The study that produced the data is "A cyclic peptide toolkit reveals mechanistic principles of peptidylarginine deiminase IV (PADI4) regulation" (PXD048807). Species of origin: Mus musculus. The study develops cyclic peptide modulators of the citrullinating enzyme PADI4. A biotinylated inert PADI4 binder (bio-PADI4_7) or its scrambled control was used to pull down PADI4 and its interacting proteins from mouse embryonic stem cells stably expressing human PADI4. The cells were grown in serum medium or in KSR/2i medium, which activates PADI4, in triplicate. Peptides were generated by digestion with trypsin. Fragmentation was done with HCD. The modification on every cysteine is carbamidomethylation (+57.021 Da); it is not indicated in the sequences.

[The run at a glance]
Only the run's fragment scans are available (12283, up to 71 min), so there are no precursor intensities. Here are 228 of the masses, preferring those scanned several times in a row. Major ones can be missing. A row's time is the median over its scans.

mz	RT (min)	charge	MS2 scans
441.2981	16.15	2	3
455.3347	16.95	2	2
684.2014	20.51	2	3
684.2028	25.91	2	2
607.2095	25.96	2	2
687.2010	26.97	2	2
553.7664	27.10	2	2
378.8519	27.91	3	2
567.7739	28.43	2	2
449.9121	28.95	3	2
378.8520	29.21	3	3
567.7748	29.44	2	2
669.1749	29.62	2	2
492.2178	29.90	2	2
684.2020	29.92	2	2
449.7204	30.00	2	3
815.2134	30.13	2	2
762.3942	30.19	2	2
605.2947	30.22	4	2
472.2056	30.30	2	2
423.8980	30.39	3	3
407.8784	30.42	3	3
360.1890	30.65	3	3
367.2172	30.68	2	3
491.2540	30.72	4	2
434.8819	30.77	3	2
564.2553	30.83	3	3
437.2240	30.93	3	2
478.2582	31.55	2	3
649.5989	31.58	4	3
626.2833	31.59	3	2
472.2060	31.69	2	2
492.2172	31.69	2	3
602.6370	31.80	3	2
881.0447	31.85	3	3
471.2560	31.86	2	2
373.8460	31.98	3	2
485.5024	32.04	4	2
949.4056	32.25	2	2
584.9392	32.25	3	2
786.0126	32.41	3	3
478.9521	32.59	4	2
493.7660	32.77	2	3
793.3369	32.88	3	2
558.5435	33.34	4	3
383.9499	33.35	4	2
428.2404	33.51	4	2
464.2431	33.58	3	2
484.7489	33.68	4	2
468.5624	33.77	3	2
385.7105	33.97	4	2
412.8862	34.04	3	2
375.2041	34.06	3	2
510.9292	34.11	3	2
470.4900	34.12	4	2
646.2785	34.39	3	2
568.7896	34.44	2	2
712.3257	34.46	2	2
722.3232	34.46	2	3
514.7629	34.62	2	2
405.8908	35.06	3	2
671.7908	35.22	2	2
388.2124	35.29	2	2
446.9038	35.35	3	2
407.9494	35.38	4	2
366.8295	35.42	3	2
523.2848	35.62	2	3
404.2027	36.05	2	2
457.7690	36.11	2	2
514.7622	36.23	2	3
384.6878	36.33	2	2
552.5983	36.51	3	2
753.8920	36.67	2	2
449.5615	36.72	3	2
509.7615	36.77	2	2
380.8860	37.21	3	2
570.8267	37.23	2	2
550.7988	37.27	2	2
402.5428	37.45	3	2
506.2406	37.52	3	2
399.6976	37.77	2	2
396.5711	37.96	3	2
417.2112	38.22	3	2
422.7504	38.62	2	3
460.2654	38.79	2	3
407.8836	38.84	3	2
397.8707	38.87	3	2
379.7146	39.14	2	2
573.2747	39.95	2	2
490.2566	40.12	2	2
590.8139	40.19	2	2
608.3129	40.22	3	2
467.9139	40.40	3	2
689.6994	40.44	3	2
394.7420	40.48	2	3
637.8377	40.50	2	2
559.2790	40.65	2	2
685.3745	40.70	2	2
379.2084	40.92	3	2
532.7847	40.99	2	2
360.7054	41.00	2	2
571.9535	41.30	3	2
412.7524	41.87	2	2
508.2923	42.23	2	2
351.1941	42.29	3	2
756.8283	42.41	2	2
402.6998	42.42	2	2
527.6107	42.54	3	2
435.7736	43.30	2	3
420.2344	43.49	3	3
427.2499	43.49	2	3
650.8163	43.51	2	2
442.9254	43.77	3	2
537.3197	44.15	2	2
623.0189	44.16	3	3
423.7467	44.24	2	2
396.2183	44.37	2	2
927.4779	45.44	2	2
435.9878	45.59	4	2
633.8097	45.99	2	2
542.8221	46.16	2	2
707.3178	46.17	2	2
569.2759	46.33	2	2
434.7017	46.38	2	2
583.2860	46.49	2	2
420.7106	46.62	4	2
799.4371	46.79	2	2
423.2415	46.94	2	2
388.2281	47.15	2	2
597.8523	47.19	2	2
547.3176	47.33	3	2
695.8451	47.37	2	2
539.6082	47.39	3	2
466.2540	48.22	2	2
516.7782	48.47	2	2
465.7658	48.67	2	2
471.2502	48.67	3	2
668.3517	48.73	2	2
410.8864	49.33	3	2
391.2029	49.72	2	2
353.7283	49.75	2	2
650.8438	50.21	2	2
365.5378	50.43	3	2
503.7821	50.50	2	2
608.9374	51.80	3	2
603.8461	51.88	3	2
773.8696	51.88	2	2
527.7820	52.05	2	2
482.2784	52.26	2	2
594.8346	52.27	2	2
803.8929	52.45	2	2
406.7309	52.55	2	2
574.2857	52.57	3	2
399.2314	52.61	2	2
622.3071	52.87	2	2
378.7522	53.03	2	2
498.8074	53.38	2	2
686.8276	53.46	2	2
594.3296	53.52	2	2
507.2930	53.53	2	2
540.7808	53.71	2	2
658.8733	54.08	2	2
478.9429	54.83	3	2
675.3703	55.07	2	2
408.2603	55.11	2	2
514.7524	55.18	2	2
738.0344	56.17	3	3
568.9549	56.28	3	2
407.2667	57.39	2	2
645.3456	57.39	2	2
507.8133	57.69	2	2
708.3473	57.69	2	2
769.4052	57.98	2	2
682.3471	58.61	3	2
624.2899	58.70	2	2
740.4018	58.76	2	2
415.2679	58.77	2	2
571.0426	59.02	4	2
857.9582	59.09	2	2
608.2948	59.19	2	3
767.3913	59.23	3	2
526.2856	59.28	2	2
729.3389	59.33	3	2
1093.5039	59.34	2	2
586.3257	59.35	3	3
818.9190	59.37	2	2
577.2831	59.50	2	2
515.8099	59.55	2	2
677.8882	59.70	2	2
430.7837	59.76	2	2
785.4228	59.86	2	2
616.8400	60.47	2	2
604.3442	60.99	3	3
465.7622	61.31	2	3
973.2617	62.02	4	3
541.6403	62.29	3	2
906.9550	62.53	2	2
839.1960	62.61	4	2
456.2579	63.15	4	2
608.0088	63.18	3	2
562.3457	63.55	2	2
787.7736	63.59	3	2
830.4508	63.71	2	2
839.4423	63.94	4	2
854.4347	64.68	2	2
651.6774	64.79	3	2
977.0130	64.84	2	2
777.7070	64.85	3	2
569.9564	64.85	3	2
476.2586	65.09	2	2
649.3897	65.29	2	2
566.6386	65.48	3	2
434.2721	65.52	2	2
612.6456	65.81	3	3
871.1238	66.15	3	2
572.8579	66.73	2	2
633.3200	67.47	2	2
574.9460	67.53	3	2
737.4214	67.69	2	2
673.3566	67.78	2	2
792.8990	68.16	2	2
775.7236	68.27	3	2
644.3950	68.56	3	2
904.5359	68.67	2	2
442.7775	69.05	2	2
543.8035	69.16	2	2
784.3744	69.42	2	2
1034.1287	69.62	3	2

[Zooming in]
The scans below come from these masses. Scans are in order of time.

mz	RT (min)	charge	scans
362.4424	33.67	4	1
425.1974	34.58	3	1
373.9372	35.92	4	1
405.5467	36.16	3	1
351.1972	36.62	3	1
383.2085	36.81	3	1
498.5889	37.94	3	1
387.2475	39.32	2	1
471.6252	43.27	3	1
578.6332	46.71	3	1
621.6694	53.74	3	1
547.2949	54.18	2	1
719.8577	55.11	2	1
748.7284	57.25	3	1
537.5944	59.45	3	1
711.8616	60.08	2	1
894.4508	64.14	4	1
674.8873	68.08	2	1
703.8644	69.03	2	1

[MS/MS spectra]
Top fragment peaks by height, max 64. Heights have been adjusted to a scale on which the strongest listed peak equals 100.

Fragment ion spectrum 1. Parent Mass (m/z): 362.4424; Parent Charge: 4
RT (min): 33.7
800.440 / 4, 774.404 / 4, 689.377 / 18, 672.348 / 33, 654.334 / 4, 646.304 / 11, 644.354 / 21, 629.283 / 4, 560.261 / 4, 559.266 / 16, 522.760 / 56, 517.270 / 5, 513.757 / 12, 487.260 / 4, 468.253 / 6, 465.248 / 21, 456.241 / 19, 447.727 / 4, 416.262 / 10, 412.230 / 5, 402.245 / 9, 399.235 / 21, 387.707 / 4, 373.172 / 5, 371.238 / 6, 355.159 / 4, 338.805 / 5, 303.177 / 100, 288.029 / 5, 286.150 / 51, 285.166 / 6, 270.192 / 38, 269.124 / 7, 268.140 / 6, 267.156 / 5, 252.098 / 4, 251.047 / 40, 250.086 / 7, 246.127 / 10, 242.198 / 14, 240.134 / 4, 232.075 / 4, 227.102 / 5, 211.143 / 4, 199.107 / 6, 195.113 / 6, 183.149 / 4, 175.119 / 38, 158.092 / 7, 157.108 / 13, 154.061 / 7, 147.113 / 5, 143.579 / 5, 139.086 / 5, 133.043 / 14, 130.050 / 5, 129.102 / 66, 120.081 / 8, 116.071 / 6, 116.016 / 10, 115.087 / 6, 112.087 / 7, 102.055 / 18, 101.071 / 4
Peptide candidates:
1. RLECLKEDVQR with an M+1 precursor (0.90)
Matched peaks: imm. Q 101.071, imm. E 102.055, imm. R-17 112.087, imm. C(cam) 133.043, y2-17^2 143.579, y1-18 157.108, y1-17 158.092, y1 175.119, a2 242.198, b2 270.192, y2-18 285.166, y2-17 286.150, y2 303.177, internal-KED-18 355.159, a3 371.238, internal-KED 373.172, y6^2 387.707, b3 399.235, y3 402.245, b7-18^2 456.241, b7^2 465.248, b8-18^2 513.757, y4 517.270, b8^2 522.760, b4 559.266, y5-17 629.283, a5 644.354, b5-18 654.334, b5 672.348, y6 774.404, b6 800.440

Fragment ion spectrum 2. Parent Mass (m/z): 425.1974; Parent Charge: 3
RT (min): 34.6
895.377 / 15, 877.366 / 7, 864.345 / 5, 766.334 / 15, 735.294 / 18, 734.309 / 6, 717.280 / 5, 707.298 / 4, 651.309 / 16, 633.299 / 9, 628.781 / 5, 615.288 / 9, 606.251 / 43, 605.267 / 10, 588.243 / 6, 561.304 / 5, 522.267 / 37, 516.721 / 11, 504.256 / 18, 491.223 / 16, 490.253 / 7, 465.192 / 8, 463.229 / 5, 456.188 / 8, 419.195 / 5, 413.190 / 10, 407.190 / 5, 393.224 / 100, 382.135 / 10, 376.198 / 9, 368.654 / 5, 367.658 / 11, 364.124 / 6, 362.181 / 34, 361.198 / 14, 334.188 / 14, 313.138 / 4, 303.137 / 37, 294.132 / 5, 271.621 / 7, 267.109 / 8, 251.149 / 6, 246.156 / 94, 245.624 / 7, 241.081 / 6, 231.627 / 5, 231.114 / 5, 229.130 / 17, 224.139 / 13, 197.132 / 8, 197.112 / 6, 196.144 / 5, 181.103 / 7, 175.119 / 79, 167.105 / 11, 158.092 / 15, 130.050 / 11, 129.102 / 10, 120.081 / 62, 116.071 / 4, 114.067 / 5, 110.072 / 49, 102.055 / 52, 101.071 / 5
Peptide candidates:
1. QLHEDEEFAR (0.99)
Matched peaks: a1 101.071, imm. E 102.055, imm. H 110.072, imm. F 120.081, y1-17 158.092, y1 175.119, b3-18^2 181.103, b2-18 224.139, y2-17 229.130, b4-18^2 245.624, y2 246.156, internal-LH 251.149, internal-HE 267.109, b5-18^2 303.137, b3-18 361.198, b3-17 362.181, internal-HED-18 364.124, b6-18^2 367.658, y3-17 376.198, internal-HED 382.135, y3 393.224, prec-18^3 419.195, b4-17 491.223, y4-18 504.256, y8^2 516.721, y4 522.267, b5-18 605.267, b5-17 606.251, y5-18 633.299, y5 651.309, b6-18 734.309, b6-17 735.294, y6 766.334, y7-18 877.366, y7 895.377

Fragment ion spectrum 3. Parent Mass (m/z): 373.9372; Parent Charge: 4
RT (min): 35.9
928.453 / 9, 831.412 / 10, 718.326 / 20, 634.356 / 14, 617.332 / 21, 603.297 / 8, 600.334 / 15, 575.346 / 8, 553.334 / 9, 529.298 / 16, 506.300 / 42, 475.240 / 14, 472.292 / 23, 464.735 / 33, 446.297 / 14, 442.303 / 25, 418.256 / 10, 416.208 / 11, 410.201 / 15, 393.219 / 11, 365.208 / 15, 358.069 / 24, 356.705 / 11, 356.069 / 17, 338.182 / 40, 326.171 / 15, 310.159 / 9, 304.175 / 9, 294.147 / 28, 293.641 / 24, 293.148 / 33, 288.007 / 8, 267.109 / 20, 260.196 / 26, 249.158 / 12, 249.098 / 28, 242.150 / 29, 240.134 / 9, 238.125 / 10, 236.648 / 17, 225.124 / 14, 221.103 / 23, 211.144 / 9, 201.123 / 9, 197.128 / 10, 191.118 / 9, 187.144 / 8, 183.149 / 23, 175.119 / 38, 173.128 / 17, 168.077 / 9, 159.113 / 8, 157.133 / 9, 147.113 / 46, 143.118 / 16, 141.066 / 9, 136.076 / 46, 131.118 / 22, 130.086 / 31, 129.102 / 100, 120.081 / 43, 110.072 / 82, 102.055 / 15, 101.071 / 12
Peptide candidates:
1. QGLEHPLDQHYR (0.99)
Matched peaks: a1 101.071, imm. E 102.055, imm. H 110.072, imm. Y 136.076, b2-18 168.077, y1 175.119, y3^2 238.125, y4-17^2 293.641, y7^3 310.159, internal-PLD 326.171, y2 338.182, b4-18 410.201, y6^2 416.208, y7^2 464.735, y3 475.240, y4 603.297, y5 718.326, y6 831.412

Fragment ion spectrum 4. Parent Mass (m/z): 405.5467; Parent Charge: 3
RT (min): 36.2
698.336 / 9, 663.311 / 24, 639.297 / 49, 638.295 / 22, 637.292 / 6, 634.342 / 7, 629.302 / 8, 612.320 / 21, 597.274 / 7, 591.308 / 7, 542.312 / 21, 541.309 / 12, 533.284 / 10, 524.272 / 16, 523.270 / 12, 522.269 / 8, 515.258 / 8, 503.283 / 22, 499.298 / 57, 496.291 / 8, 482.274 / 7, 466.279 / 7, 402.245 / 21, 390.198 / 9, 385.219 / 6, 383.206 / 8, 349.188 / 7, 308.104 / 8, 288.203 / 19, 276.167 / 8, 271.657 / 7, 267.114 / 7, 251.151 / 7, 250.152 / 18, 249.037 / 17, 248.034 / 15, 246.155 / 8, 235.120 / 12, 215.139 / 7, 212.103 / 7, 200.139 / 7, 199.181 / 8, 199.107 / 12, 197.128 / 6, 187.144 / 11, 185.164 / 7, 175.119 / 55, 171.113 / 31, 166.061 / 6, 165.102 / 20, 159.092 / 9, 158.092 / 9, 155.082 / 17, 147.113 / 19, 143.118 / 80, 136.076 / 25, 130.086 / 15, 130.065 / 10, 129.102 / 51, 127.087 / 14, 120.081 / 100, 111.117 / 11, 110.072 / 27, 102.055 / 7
Peptide candidates:
1. KAWENSPNLR (0.99)
Matched peaks: imm. E 102.055, y1-17 158.092, imm. W 159.092, y1 175.119, b2 200.139, y4^2 250.152, y2 288.203, y3-17 385.219, y3 402.245, y4-17 482.274, y4 499.298, b4 515.258, b5 629.302

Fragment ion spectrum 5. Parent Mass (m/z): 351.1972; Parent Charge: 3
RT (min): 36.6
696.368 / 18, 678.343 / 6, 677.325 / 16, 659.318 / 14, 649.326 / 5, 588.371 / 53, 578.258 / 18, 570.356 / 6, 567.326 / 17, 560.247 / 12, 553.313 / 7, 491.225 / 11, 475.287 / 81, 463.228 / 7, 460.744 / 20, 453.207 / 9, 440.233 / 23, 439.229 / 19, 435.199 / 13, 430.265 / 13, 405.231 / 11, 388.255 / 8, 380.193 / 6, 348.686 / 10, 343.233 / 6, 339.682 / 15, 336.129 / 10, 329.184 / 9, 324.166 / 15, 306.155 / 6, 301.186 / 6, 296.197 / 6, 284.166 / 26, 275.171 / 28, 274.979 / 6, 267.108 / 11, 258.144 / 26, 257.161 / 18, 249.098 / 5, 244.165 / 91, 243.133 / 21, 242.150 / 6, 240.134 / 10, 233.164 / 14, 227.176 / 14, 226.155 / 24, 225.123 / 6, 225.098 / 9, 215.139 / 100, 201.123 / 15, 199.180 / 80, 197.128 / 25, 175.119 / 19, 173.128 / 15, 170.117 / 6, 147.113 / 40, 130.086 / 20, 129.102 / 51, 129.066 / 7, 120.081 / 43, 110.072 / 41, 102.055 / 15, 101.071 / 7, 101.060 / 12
Peptide candidates:
1. LEIEHSVPK (0.99)
Matched peaks: imm. E 102.055, imm. H 110.072, y1-18 129.102, y1-17 130.086, y1 147.113, a2 215.139, b2-18 225.123, y2-18 226.155, b2 243.133, y2 244.165, y5^2 284.166, internal-HSV-18 306.155, internal-HSV 324.166, y6-18^2 339.682, y3 343.233, y6^2 348.686, internal-IEH 380.193, y7^2 405.231, y4 430.265, internal-EHSV 453.207, y8-18^2 460.744, y5 567.326, y6 696.368

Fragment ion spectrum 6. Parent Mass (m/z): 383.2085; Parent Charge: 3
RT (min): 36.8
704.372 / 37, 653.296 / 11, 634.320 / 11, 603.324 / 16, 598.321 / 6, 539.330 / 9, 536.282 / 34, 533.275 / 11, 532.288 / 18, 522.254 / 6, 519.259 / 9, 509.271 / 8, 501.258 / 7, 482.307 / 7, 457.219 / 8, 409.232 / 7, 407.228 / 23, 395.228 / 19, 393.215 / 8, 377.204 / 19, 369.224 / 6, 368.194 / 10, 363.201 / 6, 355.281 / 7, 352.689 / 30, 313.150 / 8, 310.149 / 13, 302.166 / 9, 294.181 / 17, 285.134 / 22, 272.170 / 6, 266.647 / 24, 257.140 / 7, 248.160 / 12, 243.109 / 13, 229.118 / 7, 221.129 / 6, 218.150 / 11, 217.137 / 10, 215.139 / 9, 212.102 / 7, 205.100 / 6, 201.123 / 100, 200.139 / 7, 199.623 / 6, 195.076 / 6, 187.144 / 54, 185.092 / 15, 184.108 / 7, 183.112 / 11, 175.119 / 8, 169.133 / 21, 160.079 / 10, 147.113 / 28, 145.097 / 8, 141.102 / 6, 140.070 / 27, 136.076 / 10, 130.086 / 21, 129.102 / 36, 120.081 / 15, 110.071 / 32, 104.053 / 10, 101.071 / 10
Peptide candidates:
1. QTTITAHFTK (0.99)
Matched peaks: a1 101.071, imm. H 110.071, imm. F 120.081, y1-18 129.102, y1-17 130.086, y1 147.113, b2-18 212.102, y2 248.160, y4^2 266.647, y5^2 302.166, internal-TAH 310.149, b3-18 313.150, y6^2 352.689, b7-18^2 368.194, y3 395.228, y7^2 409.232, internal-TAHF 457.219, b9^2 501.258, y4 532.288, b6-18 598.321, y5 603.324, y6 704.372

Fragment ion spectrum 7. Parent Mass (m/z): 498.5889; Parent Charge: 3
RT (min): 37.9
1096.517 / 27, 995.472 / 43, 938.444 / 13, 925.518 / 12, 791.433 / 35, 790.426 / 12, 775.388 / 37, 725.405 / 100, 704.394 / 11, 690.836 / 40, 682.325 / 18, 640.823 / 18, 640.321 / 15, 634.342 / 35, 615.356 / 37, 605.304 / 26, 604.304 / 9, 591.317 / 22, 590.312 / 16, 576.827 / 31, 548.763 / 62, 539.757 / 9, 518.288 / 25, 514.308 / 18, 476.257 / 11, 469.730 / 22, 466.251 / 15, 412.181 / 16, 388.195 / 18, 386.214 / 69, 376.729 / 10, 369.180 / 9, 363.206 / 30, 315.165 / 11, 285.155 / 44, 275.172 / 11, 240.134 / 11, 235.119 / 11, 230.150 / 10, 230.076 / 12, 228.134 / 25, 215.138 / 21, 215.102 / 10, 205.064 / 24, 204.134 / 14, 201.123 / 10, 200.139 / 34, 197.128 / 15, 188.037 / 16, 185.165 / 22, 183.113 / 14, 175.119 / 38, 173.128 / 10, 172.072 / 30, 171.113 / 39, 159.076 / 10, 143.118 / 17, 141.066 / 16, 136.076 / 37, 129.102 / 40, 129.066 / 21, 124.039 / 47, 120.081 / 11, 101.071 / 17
Peptide candidates:
1. IGNLTGYCTKPNR (0.99)
Matched peaks: imm. Y 136.076, internal-TG-18 141.066, a2 143.118, internal-TG 159.076, b2 171.113, internal-GN 172.072, y1 175.119, internal-LT-18 197.128, internal-NL-28 200.139, internal-LT 215.138, internal-NL 228.134, internal-TK 230.150, b3 285.155, y3 386.214, y6^2 388.195, y7^2 469.730, y4 514.308, y9-18^2 539.757, y9^2 548.763, y10^2 605.304, y5 615.356, y12-17^2 682.325, y12^2 690.836, y6 775.388, y7 938.444, y8 995.472, y9 1096.517

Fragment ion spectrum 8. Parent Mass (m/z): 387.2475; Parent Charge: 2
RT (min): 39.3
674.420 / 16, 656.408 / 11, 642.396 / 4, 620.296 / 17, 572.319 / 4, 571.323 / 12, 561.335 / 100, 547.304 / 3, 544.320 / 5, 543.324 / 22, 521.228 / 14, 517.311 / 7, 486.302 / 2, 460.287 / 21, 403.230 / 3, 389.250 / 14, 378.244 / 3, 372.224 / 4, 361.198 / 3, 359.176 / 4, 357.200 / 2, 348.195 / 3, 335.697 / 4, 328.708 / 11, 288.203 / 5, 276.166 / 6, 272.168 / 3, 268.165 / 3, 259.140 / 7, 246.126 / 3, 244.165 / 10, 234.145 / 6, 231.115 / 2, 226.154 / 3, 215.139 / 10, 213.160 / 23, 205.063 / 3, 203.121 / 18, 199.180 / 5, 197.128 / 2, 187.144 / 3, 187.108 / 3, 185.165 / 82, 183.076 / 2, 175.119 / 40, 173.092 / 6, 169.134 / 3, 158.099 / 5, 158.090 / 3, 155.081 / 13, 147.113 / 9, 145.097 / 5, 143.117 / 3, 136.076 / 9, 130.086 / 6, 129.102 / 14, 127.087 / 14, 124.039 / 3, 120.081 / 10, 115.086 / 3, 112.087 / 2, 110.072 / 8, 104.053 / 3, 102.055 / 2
Peptide candidates:
1. VLTALTR (0.99)
Matched peaks: imm. R-17 112.087, internal-TA-28 145.097, internal-TA-18 155.081, y1-17 158.090, internal-TA 173.092, y1 175.119, a2 185.165, internal-LT-28 187.144, internal-LT-18 197.128, b2 213.160, internal-LT 215.139, y2-17 259.140, y5-18^2 272.168, y2 276.166, y6-18^2 328.708, y3-17 372.224, prec-18^2 378.244, y3 389.250, y4 460.287, y5-18 543.324, y5 561.335, y6-18 656.408, y6 674.420

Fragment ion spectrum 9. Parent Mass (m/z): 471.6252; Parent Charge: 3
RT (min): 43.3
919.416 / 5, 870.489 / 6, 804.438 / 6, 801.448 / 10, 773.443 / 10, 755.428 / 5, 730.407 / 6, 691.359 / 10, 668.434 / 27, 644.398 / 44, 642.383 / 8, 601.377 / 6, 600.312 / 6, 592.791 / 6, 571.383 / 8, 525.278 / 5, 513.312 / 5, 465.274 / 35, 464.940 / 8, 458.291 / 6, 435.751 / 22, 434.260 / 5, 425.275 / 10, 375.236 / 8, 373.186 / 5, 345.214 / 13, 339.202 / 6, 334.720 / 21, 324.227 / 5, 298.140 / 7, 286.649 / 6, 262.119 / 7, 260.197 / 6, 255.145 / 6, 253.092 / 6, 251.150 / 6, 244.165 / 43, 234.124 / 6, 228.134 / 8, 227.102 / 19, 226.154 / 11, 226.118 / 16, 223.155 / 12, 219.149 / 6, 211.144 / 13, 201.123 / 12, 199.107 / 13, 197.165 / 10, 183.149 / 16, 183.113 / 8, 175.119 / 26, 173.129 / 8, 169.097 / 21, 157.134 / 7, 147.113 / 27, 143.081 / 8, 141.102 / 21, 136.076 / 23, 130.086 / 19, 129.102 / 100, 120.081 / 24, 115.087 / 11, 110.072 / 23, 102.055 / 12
Peptide candidates:
1. KINFNKPLITPK (0.99)
Matched peaks: imm. F 120.081, y1-18 129.102, y1-17 130.086, y1 147.113, y2-18 226.154, y2 244.165, internal-PLI 324.227, y6^2 334.720, b3-17 339.202, y3 345.214, internal-PLIT 425.275, y5 571.383, b5-17 600.312, y6 668.434

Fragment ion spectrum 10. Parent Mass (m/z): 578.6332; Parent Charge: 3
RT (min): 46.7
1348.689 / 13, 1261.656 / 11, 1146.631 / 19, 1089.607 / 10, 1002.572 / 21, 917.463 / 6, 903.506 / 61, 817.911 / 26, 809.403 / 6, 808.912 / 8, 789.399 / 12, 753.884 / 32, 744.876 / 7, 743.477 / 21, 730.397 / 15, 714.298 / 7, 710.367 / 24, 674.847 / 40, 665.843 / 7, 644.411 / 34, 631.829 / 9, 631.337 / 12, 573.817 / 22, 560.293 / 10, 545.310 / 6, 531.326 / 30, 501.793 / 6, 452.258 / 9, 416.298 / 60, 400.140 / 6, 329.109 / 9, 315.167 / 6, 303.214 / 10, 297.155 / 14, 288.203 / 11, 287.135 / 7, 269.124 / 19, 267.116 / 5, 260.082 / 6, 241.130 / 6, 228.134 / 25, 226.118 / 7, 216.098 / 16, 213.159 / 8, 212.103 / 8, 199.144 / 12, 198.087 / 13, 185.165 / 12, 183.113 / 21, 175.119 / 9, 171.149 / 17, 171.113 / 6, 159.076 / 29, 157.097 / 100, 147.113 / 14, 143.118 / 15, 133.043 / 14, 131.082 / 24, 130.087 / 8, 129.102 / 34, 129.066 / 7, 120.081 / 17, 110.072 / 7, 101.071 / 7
Peptide candidates:
1. VGASASDGSVCVLDLRK (0.99)
Matched peaks: internal-GA-28 101.071, internal-GA 129.066, a2 129.102, y1-17 130.087, internal-AS-28 131.082, imm. C(cam) 133.043, y1 147.113, b2 157.097, internal-AS 159.076, internal-VL-28 185.165, internal-GAS-18 198.087, internal-VL 213.159, internal-GAS 216.098, b3 228.134, internal-GASA 287.135, b4-18 297.155, y2 303.214, b4 315.167, y3 416.298, y7^2 452.258, y8^2 501.793, y4 531.326, y9^2 545.310, y10^2 573.817, y11^2 631.337, y5 644.411, y12-18^2 665.843, y12^2 674.847, y13^2 710.367, b9-18 714.298, y6 743.477, y14-18^2 744.876, y14^2 753.884, y15^2 789.399, y16-18^2 808.912, y16-17^2 809.403, y16^2 817.911, y7 903.506, y8 1002.572, y9 1089.607, y10 1146.631, y11 1261.656, y12 1348.689

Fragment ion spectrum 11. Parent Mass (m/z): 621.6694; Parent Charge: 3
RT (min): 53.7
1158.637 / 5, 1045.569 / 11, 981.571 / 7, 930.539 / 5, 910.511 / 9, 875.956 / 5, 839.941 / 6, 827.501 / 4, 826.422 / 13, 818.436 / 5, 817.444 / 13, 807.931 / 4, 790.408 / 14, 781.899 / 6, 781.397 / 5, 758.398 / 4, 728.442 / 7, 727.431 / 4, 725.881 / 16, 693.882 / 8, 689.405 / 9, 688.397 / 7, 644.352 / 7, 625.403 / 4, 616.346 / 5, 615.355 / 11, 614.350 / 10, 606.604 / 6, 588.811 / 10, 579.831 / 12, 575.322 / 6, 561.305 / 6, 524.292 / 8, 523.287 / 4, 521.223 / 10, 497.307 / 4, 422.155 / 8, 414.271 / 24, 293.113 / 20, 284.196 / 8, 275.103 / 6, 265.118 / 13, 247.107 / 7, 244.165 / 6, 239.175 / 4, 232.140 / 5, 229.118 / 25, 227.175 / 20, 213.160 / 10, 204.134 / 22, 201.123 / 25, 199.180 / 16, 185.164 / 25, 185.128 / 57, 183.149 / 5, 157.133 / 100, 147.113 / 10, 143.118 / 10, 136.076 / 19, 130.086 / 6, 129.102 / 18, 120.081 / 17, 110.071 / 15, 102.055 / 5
Peptide candidates:
1. ALVEYEIDLQKM[+15.9949]PLGK (0.99)
Matched peaks: imm. E 102.055, y1-18 129.102, y1-17 130.086, imm. Y 136.076, y1 147.113, a2 157.133, b2 185.128, internal-LV-28 185.164, internal-VE-28 201.123, y2 204.134, internal-LV 213.160, internal-VE 229.118, internal-EY-28 265.118, internal-EY-18 275.103, b3 284.196, internal-EY 293.113, y4 414.271, internal-EYE 422.155, y5-64 497.307, internal-VEYE 521.223, y9^2 523.287, y5 561.305, y10^2 579.831, y6-64 625.403, y11^2 644.352, y6 689.405, y12-64^2 693.882, y12^2 725.881, y13-18^2 781.397, y13-17^2 781.899, y13^2 790.408, b7 818.436, y14^2 839.941, y8 930.539, y9-64 981.571, y9 1045.569, y10 1158.637

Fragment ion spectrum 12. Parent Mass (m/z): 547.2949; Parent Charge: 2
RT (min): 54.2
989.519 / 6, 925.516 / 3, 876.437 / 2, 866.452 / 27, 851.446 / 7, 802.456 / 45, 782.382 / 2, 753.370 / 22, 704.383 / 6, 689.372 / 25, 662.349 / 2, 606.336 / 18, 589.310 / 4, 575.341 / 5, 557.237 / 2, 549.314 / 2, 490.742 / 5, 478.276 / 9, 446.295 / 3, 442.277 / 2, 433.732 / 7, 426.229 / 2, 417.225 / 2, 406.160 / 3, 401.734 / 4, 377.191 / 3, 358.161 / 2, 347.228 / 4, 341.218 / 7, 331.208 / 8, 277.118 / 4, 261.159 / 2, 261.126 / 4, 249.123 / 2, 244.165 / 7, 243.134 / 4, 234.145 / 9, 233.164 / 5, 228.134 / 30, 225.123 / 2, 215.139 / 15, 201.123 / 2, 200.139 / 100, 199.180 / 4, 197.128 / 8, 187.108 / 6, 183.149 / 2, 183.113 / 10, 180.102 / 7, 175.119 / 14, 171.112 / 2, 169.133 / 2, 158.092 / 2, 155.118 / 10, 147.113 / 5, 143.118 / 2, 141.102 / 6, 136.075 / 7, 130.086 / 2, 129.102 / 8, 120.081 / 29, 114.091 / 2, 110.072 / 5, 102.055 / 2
Peptide candidates:
1. NIIM[+15.9949]QFGVR (0.99)
Matched peaks: imm. F 120.081, y1-17 158.092, y1 175.119, a2 200.139, b2 228.134, internal-IM[+15.9949] 261.126, y3 331.208, b3 341.218, y6^2 377.191, y7-64^2 401.734, y7^2 433.732, y4 478.276, y5-17 589.310, y5 606.336, y6-64 689.372, y6 753.370, y7-64 802.456, y7 866.452

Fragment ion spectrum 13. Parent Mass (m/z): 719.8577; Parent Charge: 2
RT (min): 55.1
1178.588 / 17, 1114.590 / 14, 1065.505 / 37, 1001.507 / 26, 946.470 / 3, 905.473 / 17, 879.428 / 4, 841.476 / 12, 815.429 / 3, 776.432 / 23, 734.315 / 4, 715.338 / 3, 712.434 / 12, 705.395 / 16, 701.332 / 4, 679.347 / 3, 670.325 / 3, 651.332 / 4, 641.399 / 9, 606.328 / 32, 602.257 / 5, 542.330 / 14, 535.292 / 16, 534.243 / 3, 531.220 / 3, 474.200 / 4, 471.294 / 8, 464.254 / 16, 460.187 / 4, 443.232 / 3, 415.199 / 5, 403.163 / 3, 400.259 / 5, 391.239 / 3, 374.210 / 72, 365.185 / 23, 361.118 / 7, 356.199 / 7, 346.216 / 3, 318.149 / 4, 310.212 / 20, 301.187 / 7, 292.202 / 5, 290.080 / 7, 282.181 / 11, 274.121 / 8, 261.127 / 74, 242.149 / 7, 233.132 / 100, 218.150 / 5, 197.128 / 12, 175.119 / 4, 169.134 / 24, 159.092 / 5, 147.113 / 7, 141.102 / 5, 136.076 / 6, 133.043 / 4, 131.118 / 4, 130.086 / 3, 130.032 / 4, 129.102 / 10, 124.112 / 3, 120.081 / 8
Peptide candidates:
1. M[+15.9949]LLCEAVAAVM[+15.9949]AK (0.99)
Matched peaks: y1-18 129.102, y1-17 130.086, imm. C(cam) 133.043, y1 147.113, b2-64 197.128, y2 218.150, a2 233.132, internal-AVA 242.149, b2 261.127, internal-LC 274.121, internal-CE 290.080, y3-64 301.187, b3-64 310.212, internal-AVM[+15.9949] 318.149, a3 346.216, b3-18 356.199, internal-CEA 361.118, y3 365.185, b3 374.210, internal-LCE 403.163, internal-CEAV 460.187, y4 464.254, y5-64 471.294, internal-LCEA 474.200, b4 534.243, y5 535.292, y6-64 542.330, y6 606.328, y7-64 641.399, b6-64 670.325, y7 705.395, y8-64 712.434, b6 734.315, y8 776.432, y9-64 841.476, y9 905.473, y10-64 1001.507, y10 1065.505, y11-64 1114.590, y11 1178.588

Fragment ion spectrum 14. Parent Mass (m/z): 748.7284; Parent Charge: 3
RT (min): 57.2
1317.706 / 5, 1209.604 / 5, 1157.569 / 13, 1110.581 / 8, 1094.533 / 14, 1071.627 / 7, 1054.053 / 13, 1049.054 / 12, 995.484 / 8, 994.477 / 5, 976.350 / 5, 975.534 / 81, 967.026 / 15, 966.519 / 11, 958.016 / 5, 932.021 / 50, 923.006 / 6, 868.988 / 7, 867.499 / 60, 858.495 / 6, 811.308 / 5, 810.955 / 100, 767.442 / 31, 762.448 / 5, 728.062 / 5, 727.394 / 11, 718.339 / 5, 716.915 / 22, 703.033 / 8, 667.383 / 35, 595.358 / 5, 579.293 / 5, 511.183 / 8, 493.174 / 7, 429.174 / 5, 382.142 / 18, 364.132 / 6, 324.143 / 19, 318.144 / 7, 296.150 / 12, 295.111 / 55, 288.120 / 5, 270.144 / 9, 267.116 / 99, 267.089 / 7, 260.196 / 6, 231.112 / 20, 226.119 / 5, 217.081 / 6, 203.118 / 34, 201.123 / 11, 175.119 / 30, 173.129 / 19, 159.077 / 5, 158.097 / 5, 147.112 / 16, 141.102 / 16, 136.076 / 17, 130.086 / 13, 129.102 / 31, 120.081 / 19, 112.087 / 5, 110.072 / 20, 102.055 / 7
Peptide candidates:
1. M[+15.9949]FSELSTVGSTGIRPTYILR (0.99)
Matched peaks: imm. E 102.055, imm. R-17 112.087, imm. F 120.081, imm. Y 136.076, internal-TG 159.077, internal-LS-28 173.129, y1 175.119, internal-LS 201.123, internal-SE 217.081, b2-64 231.112, a2 267.116, b2 295.111, b3-64 318.144, b3-18 364.132, b3 382.142, b4-18 493.174, b4 511.183, y10^2 595.358, y12^2 667.383, y13^2 716.915, prec-64^3 727.394, y6 762.448, y14^2 767.442, y15^2 810.955, y16-18^2 858.495, y16^2 867.499, y17-18^2 923.006, y17^2 932.021, y18-18^2 966.519, y18-17^2 967.026, y18^2 975.534, y9-17 1071.627

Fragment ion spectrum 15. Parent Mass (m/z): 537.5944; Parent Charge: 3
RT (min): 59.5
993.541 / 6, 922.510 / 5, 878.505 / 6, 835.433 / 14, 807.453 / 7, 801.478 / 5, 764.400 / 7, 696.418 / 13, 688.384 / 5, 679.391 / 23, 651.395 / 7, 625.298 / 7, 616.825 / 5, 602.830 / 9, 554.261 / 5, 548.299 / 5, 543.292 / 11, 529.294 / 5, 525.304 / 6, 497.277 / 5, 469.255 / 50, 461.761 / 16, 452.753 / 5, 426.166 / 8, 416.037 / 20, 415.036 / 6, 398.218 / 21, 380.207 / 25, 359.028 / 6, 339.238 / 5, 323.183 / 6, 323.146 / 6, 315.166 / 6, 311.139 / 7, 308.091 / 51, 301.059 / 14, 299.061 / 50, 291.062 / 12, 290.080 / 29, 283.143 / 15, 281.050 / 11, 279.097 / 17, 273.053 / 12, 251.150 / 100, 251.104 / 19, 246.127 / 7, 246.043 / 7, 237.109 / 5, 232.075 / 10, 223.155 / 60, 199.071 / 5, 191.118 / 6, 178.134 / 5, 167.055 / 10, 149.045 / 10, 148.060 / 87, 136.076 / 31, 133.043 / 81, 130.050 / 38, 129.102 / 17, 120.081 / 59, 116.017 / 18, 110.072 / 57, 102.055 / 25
Peptide candidates:
1. HLFAPLKDYFACE (0.99)
Matched peaks: imm. E 102.055, imm. H 110.072, imm. F 120.081, y1-18 130.050, imm. C(cam) 133.043, imm. Y 136.076, y1 148.060, a2 223.155, internal-AC 232.075, internal-DY-28 251.104, b2 251.150, internal-DY 279.097, internal-YF-28 283.143, y2-18 290.080, y2 308.091, internal-YF 311.139, internal-PLK 339.238, b3-18 380.207, b3 398.218, internal-DYF 426.166, b8-18^2 452.753, b8^2 461.761, b4 469.255, b9^2 543.292, b5-18 548.299, internal-KDYF 554.261, b10^2 616.825, a6 651.395, b6 679.391, internal-PLKDYF 764.400, b8 922.510

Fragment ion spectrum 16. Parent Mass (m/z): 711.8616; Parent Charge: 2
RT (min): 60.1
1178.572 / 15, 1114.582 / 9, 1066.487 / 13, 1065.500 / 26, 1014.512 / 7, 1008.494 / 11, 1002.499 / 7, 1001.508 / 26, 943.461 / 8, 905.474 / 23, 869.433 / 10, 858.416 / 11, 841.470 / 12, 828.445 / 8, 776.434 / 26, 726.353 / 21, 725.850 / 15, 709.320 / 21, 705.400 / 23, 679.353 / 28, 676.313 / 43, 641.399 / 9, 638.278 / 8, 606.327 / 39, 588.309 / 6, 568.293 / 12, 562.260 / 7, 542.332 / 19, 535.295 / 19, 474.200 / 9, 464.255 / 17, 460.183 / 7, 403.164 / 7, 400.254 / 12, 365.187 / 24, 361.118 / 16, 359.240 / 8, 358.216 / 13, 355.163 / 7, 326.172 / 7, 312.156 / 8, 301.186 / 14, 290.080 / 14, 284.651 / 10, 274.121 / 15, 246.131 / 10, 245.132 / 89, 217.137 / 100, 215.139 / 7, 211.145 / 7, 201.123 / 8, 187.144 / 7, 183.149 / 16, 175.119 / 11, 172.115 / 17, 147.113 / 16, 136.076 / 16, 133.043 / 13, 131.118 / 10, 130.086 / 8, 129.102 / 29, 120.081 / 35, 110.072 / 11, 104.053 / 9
Against scan 13, this peptide measures about 15.99 Da lighter. The peaks in common include that scan's y4, y5, y6, y7, y8, y9, y10 and y11. Moved by the same mass: that scan's b2 to 245.132, b3 to 358.216.
Peptide candidates:
1. MLLCEAVAAVM[+15.9949]AK (0.99)
Matched peaks: imm. M 104.053, y1-18 129.102, y1-17 130.086, imm. C(cam) 133.043, y1 147.113, y2-17 201.123, a2 217.137, b2 245.132, internal-LC 274.121, internal-CE 290.080, y3-64 301.186, b3 358.216, internal-CEA 361.118, y3 365.187, y4-64 400.254, internal-LCE 403.164, internal-CEAV 460.183, y4 464.255, internal-LCEA 474.200, y5 535.295, y6-64 542.332, y6 606.327, y7-64 641.399, y7 705.400, y8 776.434, y9 905.474, y10-64 1001.508, y10 1065.500, y11 1178.572

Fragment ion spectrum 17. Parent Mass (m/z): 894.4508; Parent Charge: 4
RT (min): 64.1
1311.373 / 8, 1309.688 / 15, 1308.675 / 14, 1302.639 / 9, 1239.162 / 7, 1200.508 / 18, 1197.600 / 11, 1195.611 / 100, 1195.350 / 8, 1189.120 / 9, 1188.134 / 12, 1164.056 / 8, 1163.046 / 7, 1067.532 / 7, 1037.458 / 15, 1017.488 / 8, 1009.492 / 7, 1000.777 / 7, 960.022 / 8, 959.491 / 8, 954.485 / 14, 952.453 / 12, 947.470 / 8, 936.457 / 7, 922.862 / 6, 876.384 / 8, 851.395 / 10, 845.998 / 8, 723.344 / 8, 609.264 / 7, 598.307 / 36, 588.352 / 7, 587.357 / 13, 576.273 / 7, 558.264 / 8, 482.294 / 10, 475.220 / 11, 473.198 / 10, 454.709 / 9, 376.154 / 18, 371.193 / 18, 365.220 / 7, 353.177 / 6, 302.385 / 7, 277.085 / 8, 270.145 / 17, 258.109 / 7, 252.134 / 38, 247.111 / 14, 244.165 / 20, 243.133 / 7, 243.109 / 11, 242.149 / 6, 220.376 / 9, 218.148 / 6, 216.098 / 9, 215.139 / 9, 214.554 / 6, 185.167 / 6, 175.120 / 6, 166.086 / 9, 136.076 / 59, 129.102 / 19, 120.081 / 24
Peptide candidates:
1. VM[+15.9949]EVTFQGEYPATLVSQGAEIIPSGTEHPVFPK (0.90)
Matched peaks: imm. F 120.081, y1-18 129.102, imm. Y 136.076, internal-TL 215.139, internal-SQ 216.098, internal-EI 243.133, y2 244.165, b2 247.111, internal-PAT-18 252.134, internal-GAE 258.109, internal-PAT 270.145, internal-M[+15.9949]E 277.085, internal-GAEI 371.193, b3 376.154, b4 475.220, internal-PATLV 482.294, b5-18 558.264, b5 576.273, y5 587.357, y11^2 598.307, internal-PSGTEH 609.264, b6 723.344, b7 851.395, b9 1037.458, y23^2 1188.134, y11 1195.611, b10 1200.508, y12 1308.675, y12 13C 1309.688

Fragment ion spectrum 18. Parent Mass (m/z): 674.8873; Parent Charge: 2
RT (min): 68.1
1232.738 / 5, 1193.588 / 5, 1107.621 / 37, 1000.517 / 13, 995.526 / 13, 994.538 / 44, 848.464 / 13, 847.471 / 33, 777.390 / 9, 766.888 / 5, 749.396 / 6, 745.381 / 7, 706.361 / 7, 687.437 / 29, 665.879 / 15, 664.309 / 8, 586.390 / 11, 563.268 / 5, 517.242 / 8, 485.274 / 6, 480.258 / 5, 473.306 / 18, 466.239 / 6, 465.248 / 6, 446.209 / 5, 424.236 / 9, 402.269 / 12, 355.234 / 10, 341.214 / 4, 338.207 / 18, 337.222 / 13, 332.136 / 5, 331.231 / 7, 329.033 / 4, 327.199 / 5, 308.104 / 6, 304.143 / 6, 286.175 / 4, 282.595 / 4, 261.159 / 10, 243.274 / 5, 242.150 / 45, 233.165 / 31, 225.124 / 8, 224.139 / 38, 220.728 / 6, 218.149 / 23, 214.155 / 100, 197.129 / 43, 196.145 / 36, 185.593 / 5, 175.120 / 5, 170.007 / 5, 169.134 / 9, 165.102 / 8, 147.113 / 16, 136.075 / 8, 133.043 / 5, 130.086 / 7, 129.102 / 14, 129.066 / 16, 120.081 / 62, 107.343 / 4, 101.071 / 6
Peptide candidates:
1. QIIFCTLAALAK (0.99)
Matched peaks: a1 101.071, imm. F 120.081, y1-18 129.102, y1-17 130.086, imm. C(cam) 133.043, y1 147.113, a2 214.155, y2 218.149, b2-18 224.139, b2-17 225.124, internal-IF-28 233.165, b2 242.150, internal-IF 261.159, internal-TLA 286.175, internal-FC 308.104, internal-AALA 327.199, y3 331.231, b3-18 337.222, b3-17 338.207, b3 355.234, y4 402.269, y8^2 424.236, internal-CTLA 446.209, y5 473.306, b4-17 485.274, y6 586.390, prec-18^2 665.879, y7 687.437, y8 847.471, y9 994.538, b9-18 1000.517, y10 1107.621

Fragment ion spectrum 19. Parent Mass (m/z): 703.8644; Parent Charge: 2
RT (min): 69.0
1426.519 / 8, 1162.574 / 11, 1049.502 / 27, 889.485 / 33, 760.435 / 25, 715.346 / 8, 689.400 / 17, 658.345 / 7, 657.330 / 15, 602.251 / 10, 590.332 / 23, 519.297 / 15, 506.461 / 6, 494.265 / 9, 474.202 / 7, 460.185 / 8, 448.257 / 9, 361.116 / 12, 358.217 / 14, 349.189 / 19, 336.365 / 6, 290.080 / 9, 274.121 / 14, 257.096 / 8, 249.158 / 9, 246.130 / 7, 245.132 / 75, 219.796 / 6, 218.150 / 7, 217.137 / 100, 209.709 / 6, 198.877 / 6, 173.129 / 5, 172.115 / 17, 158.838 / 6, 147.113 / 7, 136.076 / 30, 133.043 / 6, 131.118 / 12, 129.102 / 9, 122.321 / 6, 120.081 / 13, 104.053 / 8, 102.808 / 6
Compared with scan 16, the neutral mass is about 15.99 Da lighter. The peaks in common include scan 16's b2, b3 and y1. Shifted by that mass: that scan's y3 to 349.189, y4 to 448.257, y5 to 519.297, y6 to 590.332, y7 to 689.400.
Peptide candidates:
1. MLLCEAVAAVMAK (0.99)
Matched peaks: imm. M 104.053, y1-18 129.102, imm. C(cam) 133.043, y1 147.113, a2 217.137, y2 218.150, b2 245.132, internal-LC 274.121, internal-CE 290.080, y3 349.189, b3 358.217, internal-CEA 361.116, y4 448.257, internal-CEAV 460.185, internal-LCEA 474.202, y5 519.297, y6 590.332, y7 689.400, y8 760.435, y9 889.485, y10 1049.502, y11 1162.574

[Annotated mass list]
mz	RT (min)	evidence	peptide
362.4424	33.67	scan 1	RLECLKEDVQR with an M+1 precursor
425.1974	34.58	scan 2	QLHEDEEFAR
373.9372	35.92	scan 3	QGLEHPLDQHYR
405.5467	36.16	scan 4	KAWENSPNLR
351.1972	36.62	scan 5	LEIEHSVPK
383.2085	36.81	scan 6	QTTITAHFTK
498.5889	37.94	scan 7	IGNLTGYCTKPNR
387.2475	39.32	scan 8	VLTALTR
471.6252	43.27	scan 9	KINFNKPLITPK
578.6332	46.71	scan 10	VGASASDGSVCVLDLRK
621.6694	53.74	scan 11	ALVEYEIDLQKM[+15.9949]PLGK
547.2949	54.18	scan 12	NIIM[+15.9949]QFGVR
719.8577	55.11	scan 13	M[+15.9949]LLCEAVAAVM[+15.9949]AK
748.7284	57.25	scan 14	M[+15.9949]FSELSTVGSTGIRPTYILR
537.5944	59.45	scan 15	HLFAPLKDYFACE
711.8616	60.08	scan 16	MLLCEAVAAVM[+15.9949]AK
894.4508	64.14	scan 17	VM[+15.9949]EVTFQGEYPATLVSQGAEIIPSGTEHPVFPK
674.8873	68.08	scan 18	QIIFCTLAALAK
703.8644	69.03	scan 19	MLLCEAVAAVMAK